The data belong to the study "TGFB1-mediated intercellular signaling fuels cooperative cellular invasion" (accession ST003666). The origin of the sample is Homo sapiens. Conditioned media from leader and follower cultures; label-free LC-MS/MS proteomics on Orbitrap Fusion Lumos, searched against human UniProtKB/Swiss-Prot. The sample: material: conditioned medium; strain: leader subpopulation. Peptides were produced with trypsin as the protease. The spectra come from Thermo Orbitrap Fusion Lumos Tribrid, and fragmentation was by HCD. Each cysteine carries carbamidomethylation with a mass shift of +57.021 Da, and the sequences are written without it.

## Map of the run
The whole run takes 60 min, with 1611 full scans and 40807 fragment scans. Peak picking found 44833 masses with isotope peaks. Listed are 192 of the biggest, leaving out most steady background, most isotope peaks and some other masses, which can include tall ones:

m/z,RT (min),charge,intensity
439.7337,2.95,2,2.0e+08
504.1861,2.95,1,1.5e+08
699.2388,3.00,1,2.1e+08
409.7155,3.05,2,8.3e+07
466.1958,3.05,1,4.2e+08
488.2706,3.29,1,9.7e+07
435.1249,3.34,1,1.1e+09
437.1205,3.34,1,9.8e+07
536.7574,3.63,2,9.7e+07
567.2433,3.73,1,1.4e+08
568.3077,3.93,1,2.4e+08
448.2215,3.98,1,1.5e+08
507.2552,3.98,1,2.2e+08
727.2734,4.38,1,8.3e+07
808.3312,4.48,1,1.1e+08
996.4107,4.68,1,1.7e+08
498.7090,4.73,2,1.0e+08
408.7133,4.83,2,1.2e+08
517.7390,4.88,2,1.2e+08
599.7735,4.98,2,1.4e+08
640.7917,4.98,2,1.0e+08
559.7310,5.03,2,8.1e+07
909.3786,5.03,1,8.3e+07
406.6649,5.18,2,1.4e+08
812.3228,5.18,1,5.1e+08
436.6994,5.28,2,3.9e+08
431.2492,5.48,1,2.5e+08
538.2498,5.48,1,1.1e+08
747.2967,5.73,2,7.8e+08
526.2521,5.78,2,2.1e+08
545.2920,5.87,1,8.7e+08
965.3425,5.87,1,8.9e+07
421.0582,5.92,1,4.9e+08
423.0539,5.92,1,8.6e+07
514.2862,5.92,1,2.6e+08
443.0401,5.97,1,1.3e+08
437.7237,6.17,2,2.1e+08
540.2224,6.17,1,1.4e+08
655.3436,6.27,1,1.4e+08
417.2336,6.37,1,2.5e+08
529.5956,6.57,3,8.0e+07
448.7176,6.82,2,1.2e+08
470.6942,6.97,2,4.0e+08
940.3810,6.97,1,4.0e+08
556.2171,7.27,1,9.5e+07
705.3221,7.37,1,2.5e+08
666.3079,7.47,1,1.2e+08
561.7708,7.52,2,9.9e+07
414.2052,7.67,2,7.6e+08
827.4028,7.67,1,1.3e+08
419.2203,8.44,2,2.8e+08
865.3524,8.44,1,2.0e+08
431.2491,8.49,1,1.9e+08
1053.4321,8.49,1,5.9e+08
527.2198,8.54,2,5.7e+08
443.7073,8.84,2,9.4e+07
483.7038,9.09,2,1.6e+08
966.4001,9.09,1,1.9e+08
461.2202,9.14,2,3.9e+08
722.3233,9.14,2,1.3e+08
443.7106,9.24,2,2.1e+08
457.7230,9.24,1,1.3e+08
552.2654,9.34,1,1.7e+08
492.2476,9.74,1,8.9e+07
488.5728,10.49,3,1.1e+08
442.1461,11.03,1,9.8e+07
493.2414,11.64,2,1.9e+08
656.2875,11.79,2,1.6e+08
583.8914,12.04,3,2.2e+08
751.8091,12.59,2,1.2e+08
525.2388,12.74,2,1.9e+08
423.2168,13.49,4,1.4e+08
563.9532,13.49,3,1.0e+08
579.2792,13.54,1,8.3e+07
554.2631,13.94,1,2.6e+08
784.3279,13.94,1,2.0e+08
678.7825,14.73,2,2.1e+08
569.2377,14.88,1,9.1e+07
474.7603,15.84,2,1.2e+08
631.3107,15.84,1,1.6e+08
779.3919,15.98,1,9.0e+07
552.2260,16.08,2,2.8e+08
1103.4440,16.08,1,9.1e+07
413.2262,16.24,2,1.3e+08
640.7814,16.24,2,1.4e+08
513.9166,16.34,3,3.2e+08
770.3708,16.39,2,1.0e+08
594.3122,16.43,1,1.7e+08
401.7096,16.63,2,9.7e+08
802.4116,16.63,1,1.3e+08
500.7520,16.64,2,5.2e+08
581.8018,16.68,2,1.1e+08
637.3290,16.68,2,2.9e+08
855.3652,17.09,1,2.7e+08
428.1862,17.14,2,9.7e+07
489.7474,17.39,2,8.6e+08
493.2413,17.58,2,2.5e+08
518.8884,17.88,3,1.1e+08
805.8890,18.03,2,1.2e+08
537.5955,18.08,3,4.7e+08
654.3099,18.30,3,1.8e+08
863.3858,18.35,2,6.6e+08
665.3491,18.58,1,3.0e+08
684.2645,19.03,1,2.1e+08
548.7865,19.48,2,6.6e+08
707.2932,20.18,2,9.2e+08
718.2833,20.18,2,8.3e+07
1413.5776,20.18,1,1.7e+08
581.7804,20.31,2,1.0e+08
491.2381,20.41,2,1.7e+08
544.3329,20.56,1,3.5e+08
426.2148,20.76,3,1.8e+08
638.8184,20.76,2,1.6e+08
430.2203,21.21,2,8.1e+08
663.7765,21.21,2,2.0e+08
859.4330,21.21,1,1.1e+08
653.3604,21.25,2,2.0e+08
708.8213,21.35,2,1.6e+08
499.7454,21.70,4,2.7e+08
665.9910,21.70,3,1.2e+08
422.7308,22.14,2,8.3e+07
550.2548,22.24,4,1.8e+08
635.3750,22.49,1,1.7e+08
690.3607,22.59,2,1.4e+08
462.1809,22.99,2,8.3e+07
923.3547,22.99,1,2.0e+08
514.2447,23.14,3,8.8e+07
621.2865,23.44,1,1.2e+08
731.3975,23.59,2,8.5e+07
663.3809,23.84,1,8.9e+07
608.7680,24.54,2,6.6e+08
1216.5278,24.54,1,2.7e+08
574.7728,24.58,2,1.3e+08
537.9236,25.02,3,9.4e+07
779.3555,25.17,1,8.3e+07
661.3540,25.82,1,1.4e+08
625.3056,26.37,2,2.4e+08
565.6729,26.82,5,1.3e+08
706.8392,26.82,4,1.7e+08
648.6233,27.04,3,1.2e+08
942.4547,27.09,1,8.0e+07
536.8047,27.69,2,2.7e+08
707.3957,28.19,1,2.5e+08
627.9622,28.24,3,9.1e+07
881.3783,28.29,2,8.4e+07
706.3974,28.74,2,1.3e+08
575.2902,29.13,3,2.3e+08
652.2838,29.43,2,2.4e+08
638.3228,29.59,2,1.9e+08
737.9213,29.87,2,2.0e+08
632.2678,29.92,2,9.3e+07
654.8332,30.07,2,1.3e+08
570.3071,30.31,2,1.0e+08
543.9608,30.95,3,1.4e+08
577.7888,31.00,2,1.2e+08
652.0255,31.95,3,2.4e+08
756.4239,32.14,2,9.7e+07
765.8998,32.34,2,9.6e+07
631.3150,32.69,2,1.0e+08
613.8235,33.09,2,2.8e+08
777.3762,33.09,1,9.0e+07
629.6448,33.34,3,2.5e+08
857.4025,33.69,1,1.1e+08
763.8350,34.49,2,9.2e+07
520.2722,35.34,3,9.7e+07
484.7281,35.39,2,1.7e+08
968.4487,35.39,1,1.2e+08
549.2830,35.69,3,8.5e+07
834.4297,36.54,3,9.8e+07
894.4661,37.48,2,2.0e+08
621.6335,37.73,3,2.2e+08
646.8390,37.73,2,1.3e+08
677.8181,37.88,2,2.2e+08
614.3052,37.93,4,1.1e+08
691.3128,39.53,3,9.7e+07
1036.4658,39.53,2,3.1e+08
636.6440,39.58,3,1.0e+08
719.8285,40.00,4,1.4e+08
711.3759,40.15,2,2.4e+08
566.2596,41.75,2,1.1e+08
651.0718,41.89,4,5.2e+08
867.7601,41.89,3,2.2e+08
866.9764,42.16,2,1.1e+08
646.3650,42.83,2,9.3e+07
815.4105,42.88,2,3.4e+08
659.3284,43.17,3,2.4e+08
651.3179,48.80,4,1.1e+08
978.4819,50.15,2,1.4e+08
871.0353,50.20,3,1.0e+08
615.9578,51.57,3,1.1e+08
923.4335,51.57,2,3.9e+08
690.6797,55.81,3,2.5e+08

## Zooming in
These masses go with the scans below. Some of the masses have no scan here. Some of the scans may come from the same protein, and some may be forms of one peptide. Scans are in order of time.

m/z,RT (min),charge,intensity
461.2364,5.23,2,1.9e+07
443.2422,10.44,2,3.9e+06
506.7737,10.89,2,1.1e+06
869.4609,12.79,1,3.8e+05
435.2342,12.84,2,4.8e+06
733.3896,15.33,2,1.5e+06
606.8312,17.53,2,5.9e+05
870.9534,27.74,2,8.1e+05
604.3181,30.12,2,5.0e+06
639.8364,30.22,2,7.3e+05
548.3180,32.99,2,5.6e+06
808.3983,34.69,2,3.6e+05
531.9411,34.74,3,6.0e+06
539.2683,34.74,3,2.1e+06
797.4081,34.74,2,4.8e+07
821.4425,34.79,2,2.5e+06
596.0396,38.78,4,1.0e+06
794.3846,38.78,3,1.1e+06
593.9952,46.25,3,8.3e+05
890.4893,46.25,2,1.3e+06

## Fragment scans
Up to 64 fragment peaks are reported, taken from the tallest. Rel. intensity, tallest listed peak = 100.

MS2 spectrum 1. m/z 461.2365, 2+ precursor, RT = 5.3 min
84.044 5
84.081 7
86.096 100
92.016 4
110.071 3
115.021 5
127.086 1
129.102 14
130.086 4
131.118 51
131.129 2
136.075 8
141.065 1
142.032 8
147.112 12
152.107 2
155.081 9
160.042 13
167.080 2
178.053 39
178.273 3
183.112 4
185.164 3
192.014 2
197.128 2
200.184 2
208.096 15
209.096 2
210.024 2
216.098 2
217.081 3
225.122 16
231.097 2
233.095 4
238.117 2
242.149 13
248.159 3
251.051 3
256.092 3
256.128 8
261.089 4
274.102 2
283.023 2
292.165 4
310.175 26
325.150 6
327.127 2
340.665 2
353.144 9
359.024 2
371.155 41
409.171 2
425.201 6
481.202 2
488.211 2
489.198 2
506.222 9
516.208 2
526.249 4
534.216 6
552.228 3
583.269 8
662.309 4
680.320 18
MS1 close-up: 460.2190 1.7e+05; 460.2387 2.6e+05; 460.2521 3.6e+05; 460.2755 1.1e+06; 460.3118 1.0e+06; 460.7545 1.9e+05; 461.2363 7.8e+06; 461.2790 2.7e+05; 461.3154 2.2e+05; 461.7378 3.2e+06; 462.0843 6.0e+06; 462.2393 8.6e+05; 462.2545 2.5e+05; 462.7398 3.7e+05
Peptide matches:
- LQPGTDYK [almost certain]
Source protein: Fibronectin (FN1, P02751)
Interpreted peaks: {"imm(Q-NH3)": 84.044, "imm(K-NH3)": 84.081, "imm(L/I)": 86.096, "y1-H2O": 129.102, "y1-NH3": 130.086, "imm(Y)": 136.075, "y1": 147.112, "b2-NH3": 225.122, "int. PGT-H2O": 238.117, "b2": 242.149, "int. GTD-H2O": 256.092, "int. PGT": 256.128, "int. GTD": 274.102, "y2-H2O": 292.165, "y2": 310.175, "y6^2+": 340.665, "int. PGTD": 371.155, "y3": 425.201, "y4": 526.249, "int. PGTDY": 534.216, "y5": 583.269, "y6-H2O": 662.309, "y6": 680.320}

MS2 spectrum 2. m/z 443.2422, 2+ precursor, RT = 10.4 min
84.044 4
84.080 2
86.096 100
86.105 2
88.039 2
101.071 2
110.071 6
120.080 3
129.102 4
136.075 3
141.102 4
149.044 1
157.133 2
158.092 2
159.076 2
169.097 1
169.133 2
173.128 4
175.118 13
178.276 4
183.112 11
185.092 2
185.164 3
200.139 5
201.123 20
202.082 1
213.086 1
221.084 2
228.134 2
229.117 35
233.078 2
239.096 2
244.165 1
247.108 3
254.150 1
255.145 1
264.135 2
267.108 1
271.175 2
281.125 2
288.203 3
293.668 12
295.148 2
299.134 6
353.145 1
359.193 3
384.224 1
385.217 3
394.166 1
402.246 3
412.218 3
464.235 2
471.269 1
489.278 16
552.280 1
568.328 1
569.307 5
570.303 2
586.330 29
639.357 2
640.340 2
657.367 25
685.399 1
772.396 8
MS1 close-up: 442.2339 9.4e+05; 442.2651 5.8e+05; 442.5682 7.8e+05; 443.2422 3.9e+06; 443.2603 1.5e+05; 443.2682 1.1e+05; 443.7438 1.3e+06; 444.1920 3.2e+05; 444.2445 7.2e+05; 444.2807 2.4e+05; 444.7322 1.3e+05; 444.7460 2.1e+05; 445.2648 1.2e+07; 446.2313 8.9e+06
Peptide matches:
- IDAPSNLR [almost certain]
Source protein: Fibronectin (FN1, P02751)
Interpreted peaks: {"imm(L/I)": 86.096, "imm(D)": 88.039, "int. AP-CO": 141.102, "y1-NH3": 158.092, "int. AP": 169.097, "y1": 175.118, "int. PS": 185.092, "int. NL-CO": 200.139, "a2": 201.123, "int. SN": 202.082, "int. NL": 228.134, "b2": 229.117, "y2-NH3": 271.175, "int. PSN-H2O": 281.125, "y2": 288.203, "y5^2+": 293.668, "int. PSN": 299.134, "y3-NH3": 385.217, "y3": 402.246, "int. PSNL": 412.218, "y4-H2O": 471.269, "y4": 489.278, "y5-NH3": 569.307, "y5": 586.330, "y6-H2O": 639.357, "y6-NH3": 640.340, "y6": 657.367, "y7": 772.396}

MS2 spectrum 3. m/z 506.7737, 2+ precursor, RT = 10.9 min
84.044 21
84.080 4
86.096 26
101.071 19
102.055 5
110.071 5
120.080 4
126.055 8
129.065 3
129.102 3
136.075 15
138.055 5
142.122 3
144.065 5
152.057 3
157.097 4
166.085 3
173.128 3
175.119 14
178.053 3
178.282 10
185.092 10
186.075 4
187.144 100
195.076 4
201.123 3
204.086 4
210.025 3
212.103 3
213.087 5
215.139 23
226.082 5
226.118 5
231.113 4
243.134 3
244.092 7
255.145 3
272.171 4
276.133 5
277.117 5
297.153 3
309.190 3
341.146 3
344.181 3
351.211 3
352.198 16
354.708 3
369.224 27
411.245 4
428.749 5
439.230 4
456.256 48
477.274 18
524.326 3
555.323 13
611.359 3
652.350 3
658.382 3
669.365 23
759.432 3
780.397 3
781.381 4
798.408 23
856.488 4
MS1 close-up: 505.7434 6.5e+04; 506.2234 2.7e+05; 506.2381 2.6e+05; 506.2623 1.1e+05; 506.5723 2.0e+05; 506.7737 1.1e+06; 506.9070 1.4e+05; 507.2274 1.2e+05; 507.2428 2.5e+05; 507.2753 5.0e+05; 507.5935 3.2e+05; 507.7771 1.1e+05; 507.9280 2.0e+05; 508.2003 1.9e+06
Peptide matches:
- TLENVSPPR [almost certain]
Source protein: Fibronectin (FN1, P02751)
Interpreted peaks: {"imm(E-H2O)": 84.044, "imm(L/I)": 86.096, "imm(E)": 102.055, "int. SP-CO": 157.097, "y1": 175.119, "int. SP": 185.092, "a2": 187.144, "b2": 215.139, "int. EN-H2O": 226.082, "int. LE": 243.134, "int. EN": 244.092, "y2-NH3": 255.145, "y2": 272.171, "b3": 344.181, "y3-H2O": 351.211, "y3-NH3": 352.198, "y3": 369.224, "y4-NH3": 439.230, "y4": 456.256, "y5": 555.323, "y6": 669.365, "y7-H2O": 780.397, "y7-NH3": 781.381, "y7": 798.408}

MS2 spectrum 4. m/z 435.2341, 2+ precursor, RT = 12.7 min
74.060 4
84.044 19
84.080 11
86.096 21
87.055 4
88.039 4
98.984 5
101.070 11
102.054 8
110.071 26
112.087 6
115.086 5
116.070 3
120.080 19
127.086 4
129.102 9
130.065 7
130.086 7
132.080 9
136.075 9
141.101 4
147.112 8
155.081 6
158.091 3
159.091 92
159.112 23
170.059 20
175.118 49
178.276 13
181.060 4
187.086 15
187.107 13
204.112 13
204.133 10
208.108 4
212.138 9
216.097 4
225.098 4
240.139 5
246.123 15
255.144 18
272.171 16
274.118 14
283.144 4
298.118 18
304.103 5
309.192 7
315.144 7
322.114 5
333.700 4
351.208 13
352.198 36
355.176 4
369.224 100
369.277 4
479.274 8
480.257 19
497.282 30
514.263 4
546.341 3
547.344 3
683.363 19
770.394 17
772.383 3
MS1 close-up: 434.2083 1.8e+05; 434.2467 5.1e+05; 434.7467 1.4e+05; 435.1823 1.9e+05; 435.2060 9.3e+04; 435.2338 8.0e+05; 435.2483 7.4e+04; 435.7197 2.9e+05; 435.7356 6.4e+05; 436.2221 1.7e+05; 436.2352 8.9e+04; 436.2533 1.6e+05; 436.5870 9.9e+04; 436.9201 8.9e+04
Peptide matches:
- VSWQPPR [almost certain]
Source protein: Fibronectin (FN1, P02751)
Interpreted peaks: {"imm(Q-NH3)": 84.044, "imm(Q)": 101.070, "imm(R-NH3)": 112.087, "y1-NH3": 158.091, "imm(W)": 159.091, "a2": 159.112, "y1": 175.118, "b2": 187.107, "int. SW-CO": 246.123, "y2-NH3": 255.144, "y2": 272.171, "int. SW": 274.118, "int. WQ": 315.144, "y3-NH3": 352.198, "b3-H2O": 355.176, "y3": 369.224, "y4-H2O": 479.274, "y4-NH3": 480.257, "y4": 497.282, "y5": 683.363, "y6": 770.394}

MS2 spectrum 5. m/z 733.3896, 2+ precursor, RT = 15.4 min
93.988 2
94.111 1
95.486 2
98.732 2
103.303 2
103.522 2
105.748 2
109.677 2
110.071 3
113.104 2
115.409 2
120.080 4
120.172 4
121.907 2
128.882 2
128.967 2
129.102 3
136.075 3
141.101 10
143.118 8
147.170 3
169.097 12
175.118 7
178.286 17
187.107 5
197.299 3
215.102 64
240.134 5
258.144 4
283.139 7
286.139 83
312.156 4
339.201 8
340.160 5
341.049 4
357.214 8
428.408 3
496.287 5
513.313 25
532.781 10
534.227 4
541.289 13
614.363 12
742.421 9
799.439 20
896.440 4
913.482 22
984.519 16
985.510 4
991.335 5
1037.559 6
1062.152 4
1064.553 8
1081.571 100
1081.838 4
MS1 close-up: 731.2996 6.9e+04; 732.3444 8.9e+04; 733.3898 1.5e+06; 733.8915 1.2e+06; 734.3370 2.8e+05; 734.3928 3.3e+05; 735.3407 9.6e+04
Peptide matches:
- VDAVPANGQTPIQR [almost certain]
Source protein: Fibronectin (FN1, P02751)
Interpreted peaks: {"int. PA-CO": 141.101, "int. PA": 169.097, "y1": 175.118, "a2": 187.107, "b2": 215.102, "a3": 258.144, "int. PAN": 283.139, "b3": 286.139, "int. PIQ": 339.201, "int. PANG": 340.160, "y4-NH3": 496.287, "y4": 513.313, "y10-NH3^2+": 532.781, "y10^2+": 541.289, "y5": 614.363, "y6": 742.421, "y7": 799.439, "y8": 913.482, "y9": 984.519, "y10-NH3": 1064.553, "y10": 1081.571}

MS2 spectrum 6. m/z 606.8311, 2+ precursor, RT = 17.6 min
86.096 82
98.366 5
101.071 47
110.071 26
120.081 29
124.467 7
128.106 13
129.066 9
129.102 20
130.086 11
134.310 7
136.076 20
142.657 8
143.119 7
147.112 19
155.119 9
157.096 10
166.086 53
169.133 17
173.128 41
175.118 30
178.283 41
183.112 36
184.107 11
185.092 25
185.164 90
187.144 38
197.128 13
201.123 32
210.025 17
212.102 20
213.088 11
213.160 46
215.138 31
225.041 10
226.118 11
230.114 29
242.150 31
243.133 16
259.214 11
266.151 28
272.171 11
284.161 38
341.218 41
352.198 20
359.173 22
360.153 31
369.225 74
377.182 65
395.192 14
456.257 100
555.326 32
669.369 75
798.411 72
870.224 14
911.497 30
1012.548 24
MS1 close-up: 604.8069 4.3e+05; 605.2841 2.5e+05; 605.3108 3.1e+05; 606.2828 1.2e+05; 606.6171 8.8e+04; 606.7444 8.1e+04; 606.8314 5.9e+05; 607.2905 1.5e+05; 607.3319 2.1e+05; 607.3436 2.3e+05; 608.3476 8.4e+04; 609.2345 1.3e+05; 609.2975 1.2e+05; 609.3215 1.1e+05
Against scan 3, the neutral mass is about 200.11 Da heavier. Recurring here: scan 3's y1, y2, y3, y4, y5, y6 and y7.
Peptide matches:
- VTTLENVSPPR [almost certain]
Source protein: Fibronectin (FN1, P02751)
Interpreted peaks: {"imm(L/I)": 86.096, "int. SP-CO": 157.096, "a2": 173.128, "y1": 175.118, "b2-H2O": 183.112, "int. SP": 185.092, "int. TL-CO": 187.144, "int. TL-H2O": 197.128, "b2": 201.123, "int. TL": 215.138, "int. LE": 243.133, "y2": 272.171, "b3-H2O": 284.161, "y3-NH3": 352.198, "y3": 369.225, "y4": 456.257, "y5": 555.326, "y6": 669.369, "y7": 798.411, "y8": 911.497, "y9": 1012.548}

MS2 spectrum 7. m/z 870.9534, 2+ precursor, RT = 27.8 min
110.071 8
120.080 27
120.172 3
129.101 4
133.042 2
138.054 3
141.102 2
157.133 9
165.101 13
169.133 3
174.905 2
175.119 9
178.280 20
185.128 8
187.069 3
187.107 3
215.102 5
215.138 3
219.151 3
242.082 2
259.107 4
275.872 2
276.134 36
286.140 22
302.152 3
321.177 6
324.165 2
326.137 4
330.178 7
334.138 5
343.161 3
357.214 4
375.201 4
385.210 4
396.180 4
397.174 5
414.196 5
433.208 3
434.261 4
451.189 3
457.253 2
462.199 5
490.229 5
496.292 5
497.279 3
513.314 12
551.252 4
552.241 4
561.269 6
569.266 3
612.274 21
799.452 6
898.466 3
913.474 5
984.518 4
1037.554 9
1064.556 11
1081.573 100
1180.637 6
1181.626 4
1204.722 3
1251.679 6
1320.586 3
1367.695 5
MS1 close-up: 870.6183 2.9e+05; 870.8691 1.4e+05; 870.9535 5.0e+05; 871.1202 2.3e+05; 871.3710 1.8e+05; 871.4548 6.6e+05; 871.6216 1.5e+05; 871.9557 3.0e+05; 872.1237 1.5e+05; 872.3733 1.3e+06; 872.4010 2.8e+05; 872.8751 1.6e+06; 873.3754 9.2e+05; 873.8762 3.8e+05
Compared with scan 5, the neutral mass is about 275.13 Da heavier. Recurring here: scan 5's y1, y4, y8, y9 and y10. Moved by the same mass: scan 5's b2 to 490.229 (b4 here), b3 to 561.269 (b5 here).
Peptide matches:
- FQVDAVPANGQTPIQR [almost certain]
Source protein: Fibronectin (FN1, P02751)
Interpreted peaks: {"imm(F)": 120.080, "y1": 175.119, "int. DA": 187.069, "int. VD-CO": 187.107, "int. VD": 215.102, "b2-NH3": 259.107, "b2": 276.134, "int. VDA": 286.140, "int. QVD": 343.161, "b3": 375.201, "int. VDAV": 385.210, "int. QVDA": 414.196, "b4": 490.229, "y4-NH3": 496.292, "y4": 513.314, "b5": 561.269, "int. PANGQT": 569.266, "y8": 913.474, "y9": 984.518, "y10-NH3": 1064.556, "y10": 1081.573, "y11": 1180.637, "y12": 1251.679}

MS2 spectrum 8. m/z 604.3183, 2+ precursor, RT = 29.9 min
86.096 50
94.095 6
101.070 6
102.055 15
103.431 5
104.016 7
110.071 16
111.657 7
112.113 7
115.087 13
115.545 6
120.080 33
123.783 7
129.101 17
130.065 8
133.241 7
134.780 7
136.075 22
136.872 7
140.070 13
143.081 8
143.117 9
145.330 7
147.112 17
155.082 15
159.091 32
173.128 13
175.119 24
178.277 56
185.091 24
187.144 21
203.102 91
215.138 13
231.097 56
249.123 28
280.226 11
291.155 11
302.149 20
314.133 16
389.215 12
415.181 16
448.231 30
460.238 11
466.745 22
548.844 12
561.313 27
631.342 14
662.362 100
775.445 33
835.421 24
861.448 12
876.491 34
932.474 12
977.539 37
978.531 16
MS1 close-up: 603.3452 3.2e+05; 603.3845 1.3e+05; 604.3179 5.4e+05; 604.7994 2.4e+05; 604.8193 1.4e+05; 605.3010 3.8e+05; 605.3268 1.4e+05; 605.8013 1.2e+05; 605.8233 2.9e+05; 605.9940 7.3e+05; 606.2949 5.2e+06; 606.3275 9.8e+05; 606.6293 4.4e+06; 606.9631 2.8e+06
Peptide matches:
- TETTITISWR [almost certain]
Source protein: Fibronectin (FN1, P02751)
Interpreted peaks: {"imm(L/I)": 86.096, "imm(E)": 102.055, "imm(W)": 159.091, "y1": 175.119, "int. TI-CO": 187.144, "a2": 203.102, "int. TI": 215.138, "b2": 231.097, "b3-H2O": 314.133, "b4-H2O": 415.181, "y3": 448.231, "y4": 561.313, "y5": 662.362, "y6": 775.445, "y7": 876.491, "y8": 977.539}

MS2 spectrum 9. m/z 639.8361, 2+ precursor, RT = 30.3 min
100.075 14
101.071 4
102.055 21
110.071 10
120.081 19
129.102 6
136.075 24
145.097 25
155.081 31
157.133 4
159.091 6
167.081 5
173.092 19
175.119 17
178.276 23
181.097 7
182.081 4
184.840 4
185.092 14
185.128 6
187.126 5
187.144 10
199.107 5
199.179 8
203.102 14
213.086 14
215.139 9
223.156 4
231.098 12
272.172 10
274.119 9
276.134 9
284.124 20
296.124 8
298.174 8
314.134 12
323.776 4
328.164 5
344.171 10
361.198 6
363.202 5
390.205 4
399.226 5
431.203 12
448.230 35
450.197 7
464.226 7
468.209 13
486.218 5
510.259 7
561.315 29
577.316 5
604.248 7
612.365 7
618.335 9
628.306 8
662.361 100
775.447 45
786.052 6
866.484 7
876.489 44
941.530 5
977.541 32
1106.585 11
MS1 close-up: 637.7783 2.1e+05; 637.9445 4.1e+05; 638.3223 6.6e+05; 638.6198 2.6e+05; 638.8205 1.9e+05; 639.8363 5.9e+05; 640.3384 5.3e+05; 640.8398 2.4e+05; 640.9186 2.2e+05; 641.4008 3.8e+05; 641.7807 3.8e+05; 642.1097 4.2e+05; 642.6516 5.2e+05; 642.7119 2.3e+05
Against scan 8, the neutral mass is about 71.04 Da heavier. Shared peaks include scan 8's y1, y3, y4, y5, y6, y7 and y8.
Peptide matches:
- ATETTITISWR [almost certain]
Source protein: Fibronectin (FN1, P02751)
Interpreted peaks: {"imm(E)": 102.055, "a2": 145.097, "b2-H2O": 155.081, "imm(W)": 159.091, "b2": 173.092, "y1": 175.119, "int. TT-H2O": 185.092, "int. TI-CO": 187.144, "int. TT": 203.102, "int. TE-H2O": 213.086, "int. TI": 215.139, "int. TE": 231.098, "int. SW": 274.119, "b3-H2O": 284.124, "y2-NH3": 344.171, "y2": 361.198, "y3-NH3": 431.203, "y3": 448.230, "b5-H2O": 486.218, "y4": 561.315, "y5": 662.361, "y6": 775.447, "y7": 876.489, "y8": 977.541, "y9": 1106.585}

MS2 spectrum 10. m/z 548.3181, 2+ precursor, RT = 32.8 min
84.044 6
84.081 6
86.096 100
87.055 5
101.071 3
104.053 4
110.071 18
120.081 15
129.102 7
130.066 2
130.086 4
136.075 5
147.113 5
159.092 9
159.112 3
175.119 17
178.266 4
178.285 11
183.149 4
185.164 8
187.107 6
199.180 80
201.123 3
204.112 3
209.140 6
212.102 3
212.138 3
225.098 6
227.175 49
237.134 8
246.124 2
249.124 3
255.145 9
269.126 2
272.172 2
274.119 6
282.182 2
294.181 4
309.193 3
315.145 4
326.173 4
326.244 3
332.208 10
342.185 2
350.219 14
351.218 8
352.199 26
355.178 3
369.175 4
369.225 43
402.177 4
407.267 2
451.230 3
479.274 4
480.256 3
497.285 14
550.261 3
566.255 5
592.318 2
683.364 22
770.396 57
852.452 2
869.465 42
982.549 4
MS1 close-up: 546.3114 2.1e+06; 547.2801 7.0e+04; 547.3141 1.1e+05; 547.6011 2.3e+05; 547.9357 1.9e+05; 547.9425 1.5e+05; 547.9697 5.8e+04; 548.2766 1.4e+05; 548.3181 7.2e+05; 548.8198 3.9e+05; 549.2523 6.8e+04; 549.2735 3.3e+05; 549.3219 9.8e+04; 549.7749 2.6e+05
Relative to scan 4, this peptide measures about 226.17 Da heavier. Recurring here: that scan's y1, y2, y3, y4, y5 and y6.
Peptide matches:
- LLVSWQPPR [almost certain]
Source protein: Fibronectin (FN1, P02751)
Interpreted peaks: {"imm(Q-NH3)": 84.044, "imm(L/I)": 86.096, "imm(Q)": 101.071, "imm(W)": 159.092, "int. VS-CO": 159.112, "y1": 175.119, "int. VS": 187.107, "a2": 199.180, "b2": 227.175, "int. SW-CO": 246.124, "y2-NH3": 255.145, "y2": 272.172, "int. SW": 274.119, "int. WQ": 315.145, "b3": 326.244, "y5^2+": 342.185, "y3-NH3": 352.199, "y3": 369.225, "int. SWQ": 402.177, "y4-H2O": 479.274, "y4-NH3": 480.256, "y4": 497.285, "y5": 683.364, "y6": 770.396, "y7": 869.465, "y8": 982.549}

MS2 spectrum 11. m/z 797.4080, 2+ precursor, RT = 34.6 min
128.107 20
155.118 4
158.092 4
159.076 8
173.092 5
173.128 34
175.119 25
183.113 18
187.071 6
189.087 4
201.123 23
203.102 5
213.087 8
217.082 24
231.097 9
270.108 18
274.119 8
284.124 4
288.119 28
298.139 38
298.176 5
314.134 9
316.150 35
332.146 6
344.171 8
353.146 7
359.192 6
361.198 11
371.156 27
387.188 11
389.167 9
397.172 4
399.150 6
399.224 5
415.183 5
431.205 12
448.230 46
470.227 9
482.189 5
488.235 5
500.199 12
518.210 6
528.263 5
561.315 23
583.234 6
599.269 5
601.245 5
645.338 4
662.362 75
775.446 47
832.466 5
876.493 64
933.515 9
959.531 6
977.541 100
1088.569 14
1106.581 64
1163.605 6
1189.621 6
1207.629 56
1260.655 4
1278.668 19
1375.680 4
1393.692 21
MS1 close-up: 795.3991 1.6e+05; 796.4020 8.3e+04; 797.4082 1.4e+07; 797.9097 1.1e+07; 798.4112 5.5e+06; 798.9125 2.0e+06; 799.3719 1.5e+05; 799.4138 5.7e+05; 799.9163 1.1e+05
Against scan 9, the neutral mass is about 315.14 Da heavier. Shared peaks include that scan's y2, y3, y4, y5, y6, y7, y8 and y9. Shifted by that mass: that scan's b2 to 488.235 (b5 here).
Peptide matches:
- VTDATETTITISWR [almost certain]
Source protein: Fibronectin (FN1, P02751)
Interpreted peaks: {"y1-NH3": 158.092, "int. DA-CO": 159.076, "int. AT": 173.092, "a2": 173.128, "y1": 175.119, "b2-H2O": 183.113, "int. DA": 187.071, "int. TD-CO": 189.087, "b2": 201.123, "int. TT": 203.102, "int. TE-H2O": 213.087, "int. TD": 217.082, "int. TE": 231.097, "int. TDA-H2O": 270.108, "int. SW": 274.119, "int. TDA": 288.119, "b3-H2O": 298.139, "int. TET-H2O": 314.134, "b3": 316.150, "int. TET": 332.146, "y2-NH3": 344.171, "a4": 359.192, "y2": 361.198, "b4": 387.188, "int. TDAT": 389.167, "y3-NH3": 431.205, "y3": 448.230, "b5-H2O": 470.227, "b5": 488.235, "y4": 561.315, "b6-H2O": 599.269, "y5-NH3": 645.338, "y5": 662.362, "y6": 775.446, "y7": 876.493, "y8-H2O": 959.531, "y8": 977.541, "y9-H2O": 1088.569, "y9": 1106.581, "y10-H2O": 1189.621, "y10": 1207.629, "y11-H2O": 1260.655, "y11": 1278.668, "y12-H2O": 1375.680, "y12": 1393.692}

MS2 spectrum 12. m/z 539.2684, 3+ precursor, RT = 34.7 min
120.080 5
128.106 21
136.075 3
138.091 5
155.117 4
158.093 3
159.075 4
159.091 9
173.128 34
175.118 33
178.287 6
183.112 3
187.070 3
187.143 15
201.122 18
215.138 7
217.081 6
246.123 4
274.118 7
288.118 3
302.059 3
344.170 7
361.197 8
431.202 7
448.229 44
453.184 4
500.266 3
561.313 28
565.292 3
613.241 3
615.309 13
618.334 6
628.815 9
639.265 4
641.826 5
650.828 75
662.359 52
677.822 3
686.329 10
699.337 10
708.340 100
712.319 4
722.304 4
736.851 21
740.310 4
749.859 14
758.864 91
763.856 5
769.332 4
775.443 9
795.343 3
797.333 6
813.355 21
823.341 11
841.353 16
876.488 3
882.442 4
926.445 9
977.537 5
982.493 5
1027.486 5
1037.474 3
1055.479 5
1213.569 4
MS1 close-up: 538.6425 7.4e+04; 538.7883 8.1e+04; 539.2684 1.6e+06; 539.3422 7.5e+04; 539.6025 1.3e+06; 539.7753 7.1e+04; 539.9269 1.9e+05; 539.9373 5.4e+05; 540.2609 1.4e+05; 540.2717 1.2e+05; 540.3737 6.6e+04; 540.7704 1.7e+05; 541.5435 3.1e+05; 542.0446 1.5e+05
Against scan 11, this peptide measures about 21.98 Da heavier. Recurring here: scan 11's y1, y2, y3, y4, y5, y6, y7 and y8.
Peptide matches:
- VTDATETTITISWR and a sodium ion in place of a proton (+21.982 Da), position not fixed by the fragments [highly likely]
Source protein: Fibronectin (FN1, P02751)
Interpreted peaks: {"y1-NH3": 158.093, "int. DA-CO": 159.075, "imm(W)": 159.091, "a2": 173.128, "y1": 175.118, "b2-H2O": 183.112, "int. DA": 187.070, "int. TI-CO": 187.143, "b2": 201.122, "int. TI": 215.138, "int. TD": 217.081, "int. SW-CO": 246.123, "int. SW": 274.118, "int. TDA": 288.118, "y2-NH3": 344.170, "y2": 361.197, "y3-NH3": 431.202, "y3": 448.229, "y4": 561.313, "y10^2+": 615.309, "y11-H2O^2+": 641.826, "y11^2+": 650.828, "y5": 662.359, "y12-H2O^2+": 699.337, "y12^2+": 708.340, "b7": 740.310, "y13-H2O^2+": 749.859, "y13^2+": 758.864, "y6": 775.443, "a8": 813.355, "b8-H2O": 823.341, "b8": 841.353, "y7": 876.488, "y8": 977.537, "a10": 1027.486, "b10-H2O": 1037.474, "b10": 1055.479}

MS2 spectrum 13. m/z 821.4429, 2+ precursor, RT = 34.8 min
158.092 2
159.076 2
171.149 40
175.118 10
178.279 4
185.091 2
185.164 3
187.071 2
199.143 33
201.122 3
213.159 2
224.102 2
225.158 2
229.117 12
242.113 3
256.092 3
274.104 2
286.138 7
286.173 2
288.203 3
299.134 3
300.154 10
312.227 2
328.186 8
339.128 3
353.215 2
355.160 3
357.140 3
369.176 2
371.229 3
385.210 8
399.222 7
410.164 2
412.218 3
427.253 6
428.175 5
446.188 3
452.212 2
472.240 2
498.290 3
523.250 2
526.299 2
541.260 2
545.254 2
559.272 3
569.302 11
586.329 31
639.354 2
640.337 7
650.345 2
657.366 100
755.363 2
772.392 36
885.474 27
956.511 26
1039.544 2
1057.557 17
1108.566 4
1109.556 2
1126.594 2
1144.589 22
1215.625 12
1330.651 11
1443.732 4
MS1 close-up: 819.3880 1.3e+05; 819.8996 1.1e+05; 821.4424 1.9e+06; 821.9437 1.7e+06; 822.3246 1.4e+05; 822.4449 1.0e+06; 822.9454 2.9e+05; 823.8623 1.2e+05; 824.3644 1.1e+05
Compared with scan 2, the neutral mass is about 756.40 Da heavier. Shared peaks include that scan's y1, y2, y5, y6 and y7.
Peptide matches:
- VVIDASTAIDAPSNLR [almost certain]
Source protein: Fibronectin (FN1, P02751)
Interpreted peaks: {"y1-NH3": 158.092, "int. AS": 159.076, "a2": 171.149, "y1": 175.118, "int. PS": 185.091, "int. VI-CO": 185.164, "int. DA": 187.071, "b2": 199.143, "int. ID-CO": 201.122, "int. VI": 213.159, "int. ID": 229.117, "int. DAS-H2O": 256.092, "int. DAS": 274.104, "int. TAI": 286.173, "y2": 288.203, "int. PSN": 299.134, "int. IDA": 300.154, "b3": 312.227, "int. VID": 328.186, "int. VIDA": 399.222, "int. PSNL": 412.218, "b4": 427.253, "b5": 498.290, "y5-NH3": 569.302, "y5": 586.329, "y6-H2O": 639.354, "y6-NH3": 640.337, "y6": 657.366, "y7-NH3": 755.363, "y7": 772.392, "y8": 885.474, "y9": 956.511, "y10-H2O": 1039.544, "y10": 1057.557, "y11": 1144.589, "y12": 1215.625, "y13": 1330.651, "y14": 1443.732}

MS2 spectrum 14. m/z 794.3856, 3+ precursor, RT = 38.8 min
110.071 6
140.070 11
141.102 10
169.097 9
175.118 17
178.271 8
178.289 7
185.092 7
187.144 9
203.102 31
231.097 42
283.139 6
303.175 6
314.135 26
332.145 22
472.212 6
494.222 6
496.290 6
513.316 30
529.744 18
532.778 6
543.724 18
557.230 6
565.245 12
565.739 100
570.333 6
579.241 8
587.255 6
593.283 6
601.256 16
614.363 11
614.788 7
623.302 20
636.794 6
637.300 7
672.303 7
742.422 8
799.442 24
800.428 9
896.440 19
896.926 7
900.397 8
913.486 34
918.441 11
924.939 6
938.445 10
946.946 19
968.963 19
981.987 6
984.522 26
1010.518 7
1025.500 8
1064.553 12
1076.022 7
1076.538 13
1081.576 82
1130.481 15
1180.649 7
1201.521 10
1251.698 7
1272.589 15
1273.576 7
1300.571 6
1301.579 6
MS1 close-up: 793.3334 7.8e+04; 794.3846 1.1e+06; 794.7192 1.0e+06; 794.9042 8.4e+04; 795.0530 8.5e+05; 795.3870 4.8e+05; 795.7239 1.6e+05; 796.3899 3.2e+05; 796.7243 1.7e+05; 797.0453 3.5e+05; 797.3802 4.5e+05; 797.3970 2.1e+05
Against scan 7, this peptide measures about 640.24 Da heavier. The peaks in common include scan 7's y1, y4, y8, y9, y10, y11 and y12. Shifted by that mass: that scan's b4 to 1130.481 (b10 here), b5 to 1201.521 (b11 here).
Peptide matches:
- TETITGFQVDAVPANGQTPIQR and a potassium ion in place of a proton (+37.956 Da), position not fixed by the fragments [highly likely]
Source protein: Fibronectin (FN1, P02751)
Interpreted peaks: {"int. PA-CO": 141.102, "int. PA": 169.097, "y1": 175.118, "a2": 203.102, "b2": 231.097, "int. PAN": 283.139, "y2": 303.175, "b3-H2O": 314.135, "b3": 332.145, "y4-NH3": 496.290, "y4": 513.316, "y10-NH3^2+": 532.778, "y5": 614.363, "y6": 742.422, "y7": 799.442, "y8": 913.486, "y17^2+": 918.441, "y18^2+": 968.963, "y9": 984.522, "y19^2+": 1025.500, "y10-NH3": 1064.553, "y20^2+": 1076.022, "y10": 1081.576, "b10": 1130.481, "y11": 1180.649, "b11": 1201.521, "y12": 1251.698, "a12": 1272.589, "b12": 1300.571, "b12 iso1": 1301.579}

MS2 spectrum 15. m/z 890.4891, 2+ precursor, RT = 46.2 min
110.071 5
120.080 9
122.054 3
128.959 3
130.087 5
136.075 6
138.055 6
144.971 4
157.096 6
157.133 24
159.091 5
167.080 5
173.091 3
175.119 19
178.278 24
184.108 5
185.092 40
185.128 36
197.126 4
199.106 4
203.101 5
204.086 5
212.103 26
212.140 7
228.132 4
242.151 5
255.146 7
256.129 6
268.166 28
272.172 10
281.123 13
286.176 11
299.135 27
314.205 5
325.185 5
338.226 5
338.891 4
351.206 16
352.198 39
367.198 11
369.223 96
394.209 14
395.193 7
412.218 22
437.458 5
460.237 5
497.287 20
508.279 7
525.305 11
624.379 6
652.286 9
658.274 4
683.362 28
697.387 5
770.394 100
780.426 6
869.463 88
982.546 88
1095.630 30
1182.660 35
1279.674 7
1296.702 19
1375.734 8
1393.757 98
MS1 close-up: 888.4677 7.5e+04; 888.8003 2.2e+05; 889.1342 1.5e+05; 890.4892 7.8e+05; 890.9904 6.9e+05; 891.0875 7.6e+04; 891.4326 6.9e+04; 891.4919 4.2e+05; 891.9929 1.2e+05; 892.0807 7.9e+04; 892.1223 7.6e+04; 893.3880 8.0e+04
Relative to scan 10, the neutral mass is about 684.34 Da heavier. The peaks in common include that scan's y1, y2, y3, y4, y5, y6, y7 and y8.
Peptide matches:
- LATTPNSLLVSWQPPR [almost certain]
Source protein: Fibronectin (FN1, P02751)
Interpreted peaks: {"a2": 157.133, "imm(W)": 159.091, "int. AT": 173.091, "y1": 175.119, "int. PN-CO": 184.108, "int. TT-H2O": 185.092, "b2": 185.128, "int. TP": 199.106, "int. TT": 203.101, "int. PN": 212.103, "y2-NH3": 255.146, "b3-H2O": 268.166, "y2": 272.172, "int. PNS-H2O": 281.123, "b3": 286.176, "int. PNS": 299.135, "int. SLL": 314.205, "y3-NH3": 352.198, "y3": 369.223, "int. PNSL": 412.218, "y4": 497.287, "int. PNSLL": 525.305, "y5": 683.362, "y12^2+": 697.387, "y6": 770.394, "b8-H2O": 780.426, "y7": 869.463, "y8": 982.546, "y9": 1095.630, "y10": 1182.660, "y11-NH3": 1279.674, "y11": 1296.702, "y12": 1393.757}

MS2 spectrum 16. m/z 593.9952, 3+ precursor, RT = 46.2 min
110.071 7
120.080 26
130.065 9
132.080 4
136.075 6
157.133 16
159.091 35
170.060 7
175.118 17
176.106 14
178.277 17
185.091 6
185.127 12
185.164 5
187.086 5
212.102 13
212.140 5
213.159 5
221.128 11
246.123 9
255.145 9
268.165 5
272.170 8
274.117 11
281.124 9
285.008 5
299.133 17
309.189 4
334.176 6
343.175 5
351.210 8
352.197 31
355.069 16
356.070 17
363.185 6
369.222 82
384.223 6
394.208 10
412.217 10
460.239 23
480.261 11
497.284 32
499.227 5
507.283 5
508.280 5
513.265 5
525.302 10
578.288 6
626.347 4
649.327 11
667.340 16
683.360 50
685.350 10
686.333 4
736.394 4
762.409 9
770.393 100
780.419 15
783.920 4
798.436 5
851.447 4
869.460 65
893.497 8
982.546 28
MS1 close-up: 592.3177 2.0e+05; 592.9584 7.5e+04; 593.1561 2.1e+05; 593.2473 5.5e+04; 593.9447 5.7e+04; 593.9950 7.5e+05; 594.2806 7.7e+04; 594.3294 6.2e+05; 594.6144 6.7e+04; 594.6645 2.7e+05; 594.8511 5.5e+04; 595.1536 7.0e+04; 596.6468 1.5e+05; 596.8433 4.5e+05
Same neutral mass as scan 15, in a different charge state and at about the same time. The peaks in common include scan 15's y1, y2, y3, y4, y5, y6, y7 and y8.
Peptide matches:
- LATTPNSLLVSWQPPR [almost certain]
Source protein: Fibronectin (FN1, P02751)
Interpreted peaks: {"a2": 157.133, "imm(W)": 159.091, "y1": 175.118, "b2": 185.127, "int. LV-CO": 185.164, "int. PN": 212.102, "int. LV": 213.159, "int. SW-CO": 246.123, "y2-NH3": 255.145, "b3-H2O": 268.165, "y2": 272.170, "int. SW": 274.117, "int. PNS-H2O": 281.124, "int. PNS": 299.133, "y3-NH3": 352.197, "y3": 369.222, "int. PNSL": 412.217, "y4-NH3": 480.261, "y4": 497.284, "int. SWQP": 499.227, "int. PNSLL": 525.302, "b7-H2O": 667.340, "y5": 683.360, "b7": 685.350, "y6": 770.393, "b8-H2O": 780.419, "b8": 798.436, "y7-H2O": 851.447, "y7": 869.460, "b9-H2O": 893.497, "y8": 982.546}

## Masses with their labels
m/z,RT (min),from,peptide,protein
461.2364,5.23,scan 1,LQPGTDYK,FN1
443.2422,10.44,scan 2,IDAPSNLR,FN1
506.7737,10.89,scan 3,TLENVSPPR,FN1
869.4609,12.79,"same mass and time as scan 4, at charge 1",VSWQPPR,FN1
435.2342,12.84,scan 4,VSWQPPR,FN1
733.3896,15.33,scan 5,VDAVPANGQTPIQR,FN1
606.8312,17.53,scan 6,VTTLENVSPPR,FN1
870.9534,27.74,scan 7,FQVDAVPANGQTPIQR,FN1
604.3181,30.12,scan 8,TETTITISWR,FN1
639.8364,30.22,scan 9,ATETTITISWR,FN1
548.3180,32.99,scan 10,LLVSWQPPR,FN1
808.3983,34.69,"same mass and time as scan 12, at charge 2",VTDATETTITISWR with a sodium ion in place of a proton (+21.982 Da); the site is not settled,FN1
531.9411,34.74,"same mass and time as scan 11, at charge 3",VTDATETTITISWR,FN1
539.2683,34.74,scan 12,VTDATETTITISWR with a sodium ion in place of a proton (+21.982 Da); the site is not settled,FN1
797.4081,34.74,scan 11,VTDATETTITISWR,FN1
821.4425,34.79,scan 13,VVIDASTAIDAPSNLR,FN1
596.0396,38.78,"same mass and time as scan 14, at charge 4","TETITGFQVDAVPANGQTPIQR plus a potassium ion in place of a proton (+37.956 Da), site not determined",FN1
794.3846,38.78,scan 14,"TETITGFQVDAVPANGQTPIQR and a potassium ion in place of a proton (+37.956 Da), position not fixed by the fragments",FN1
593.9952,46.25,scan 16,LATTPNSLLVSWQPPR,FN1
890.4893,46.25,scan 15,LATTPNSLLVSWQPPR,FN1

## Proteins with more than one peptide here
- Scans 1, 2, 3, 4, 5, 6, 7, 8, 9, 10, 11, 12, 13, 14, 15 and 16: 14 peptides of Fibronectin (FN1, P02751). These scans cover residues 1899-1909, 1913-1926, 1929-1950, 1964-1971, 1986-2001 and 2003-2018 of its 2477 residues.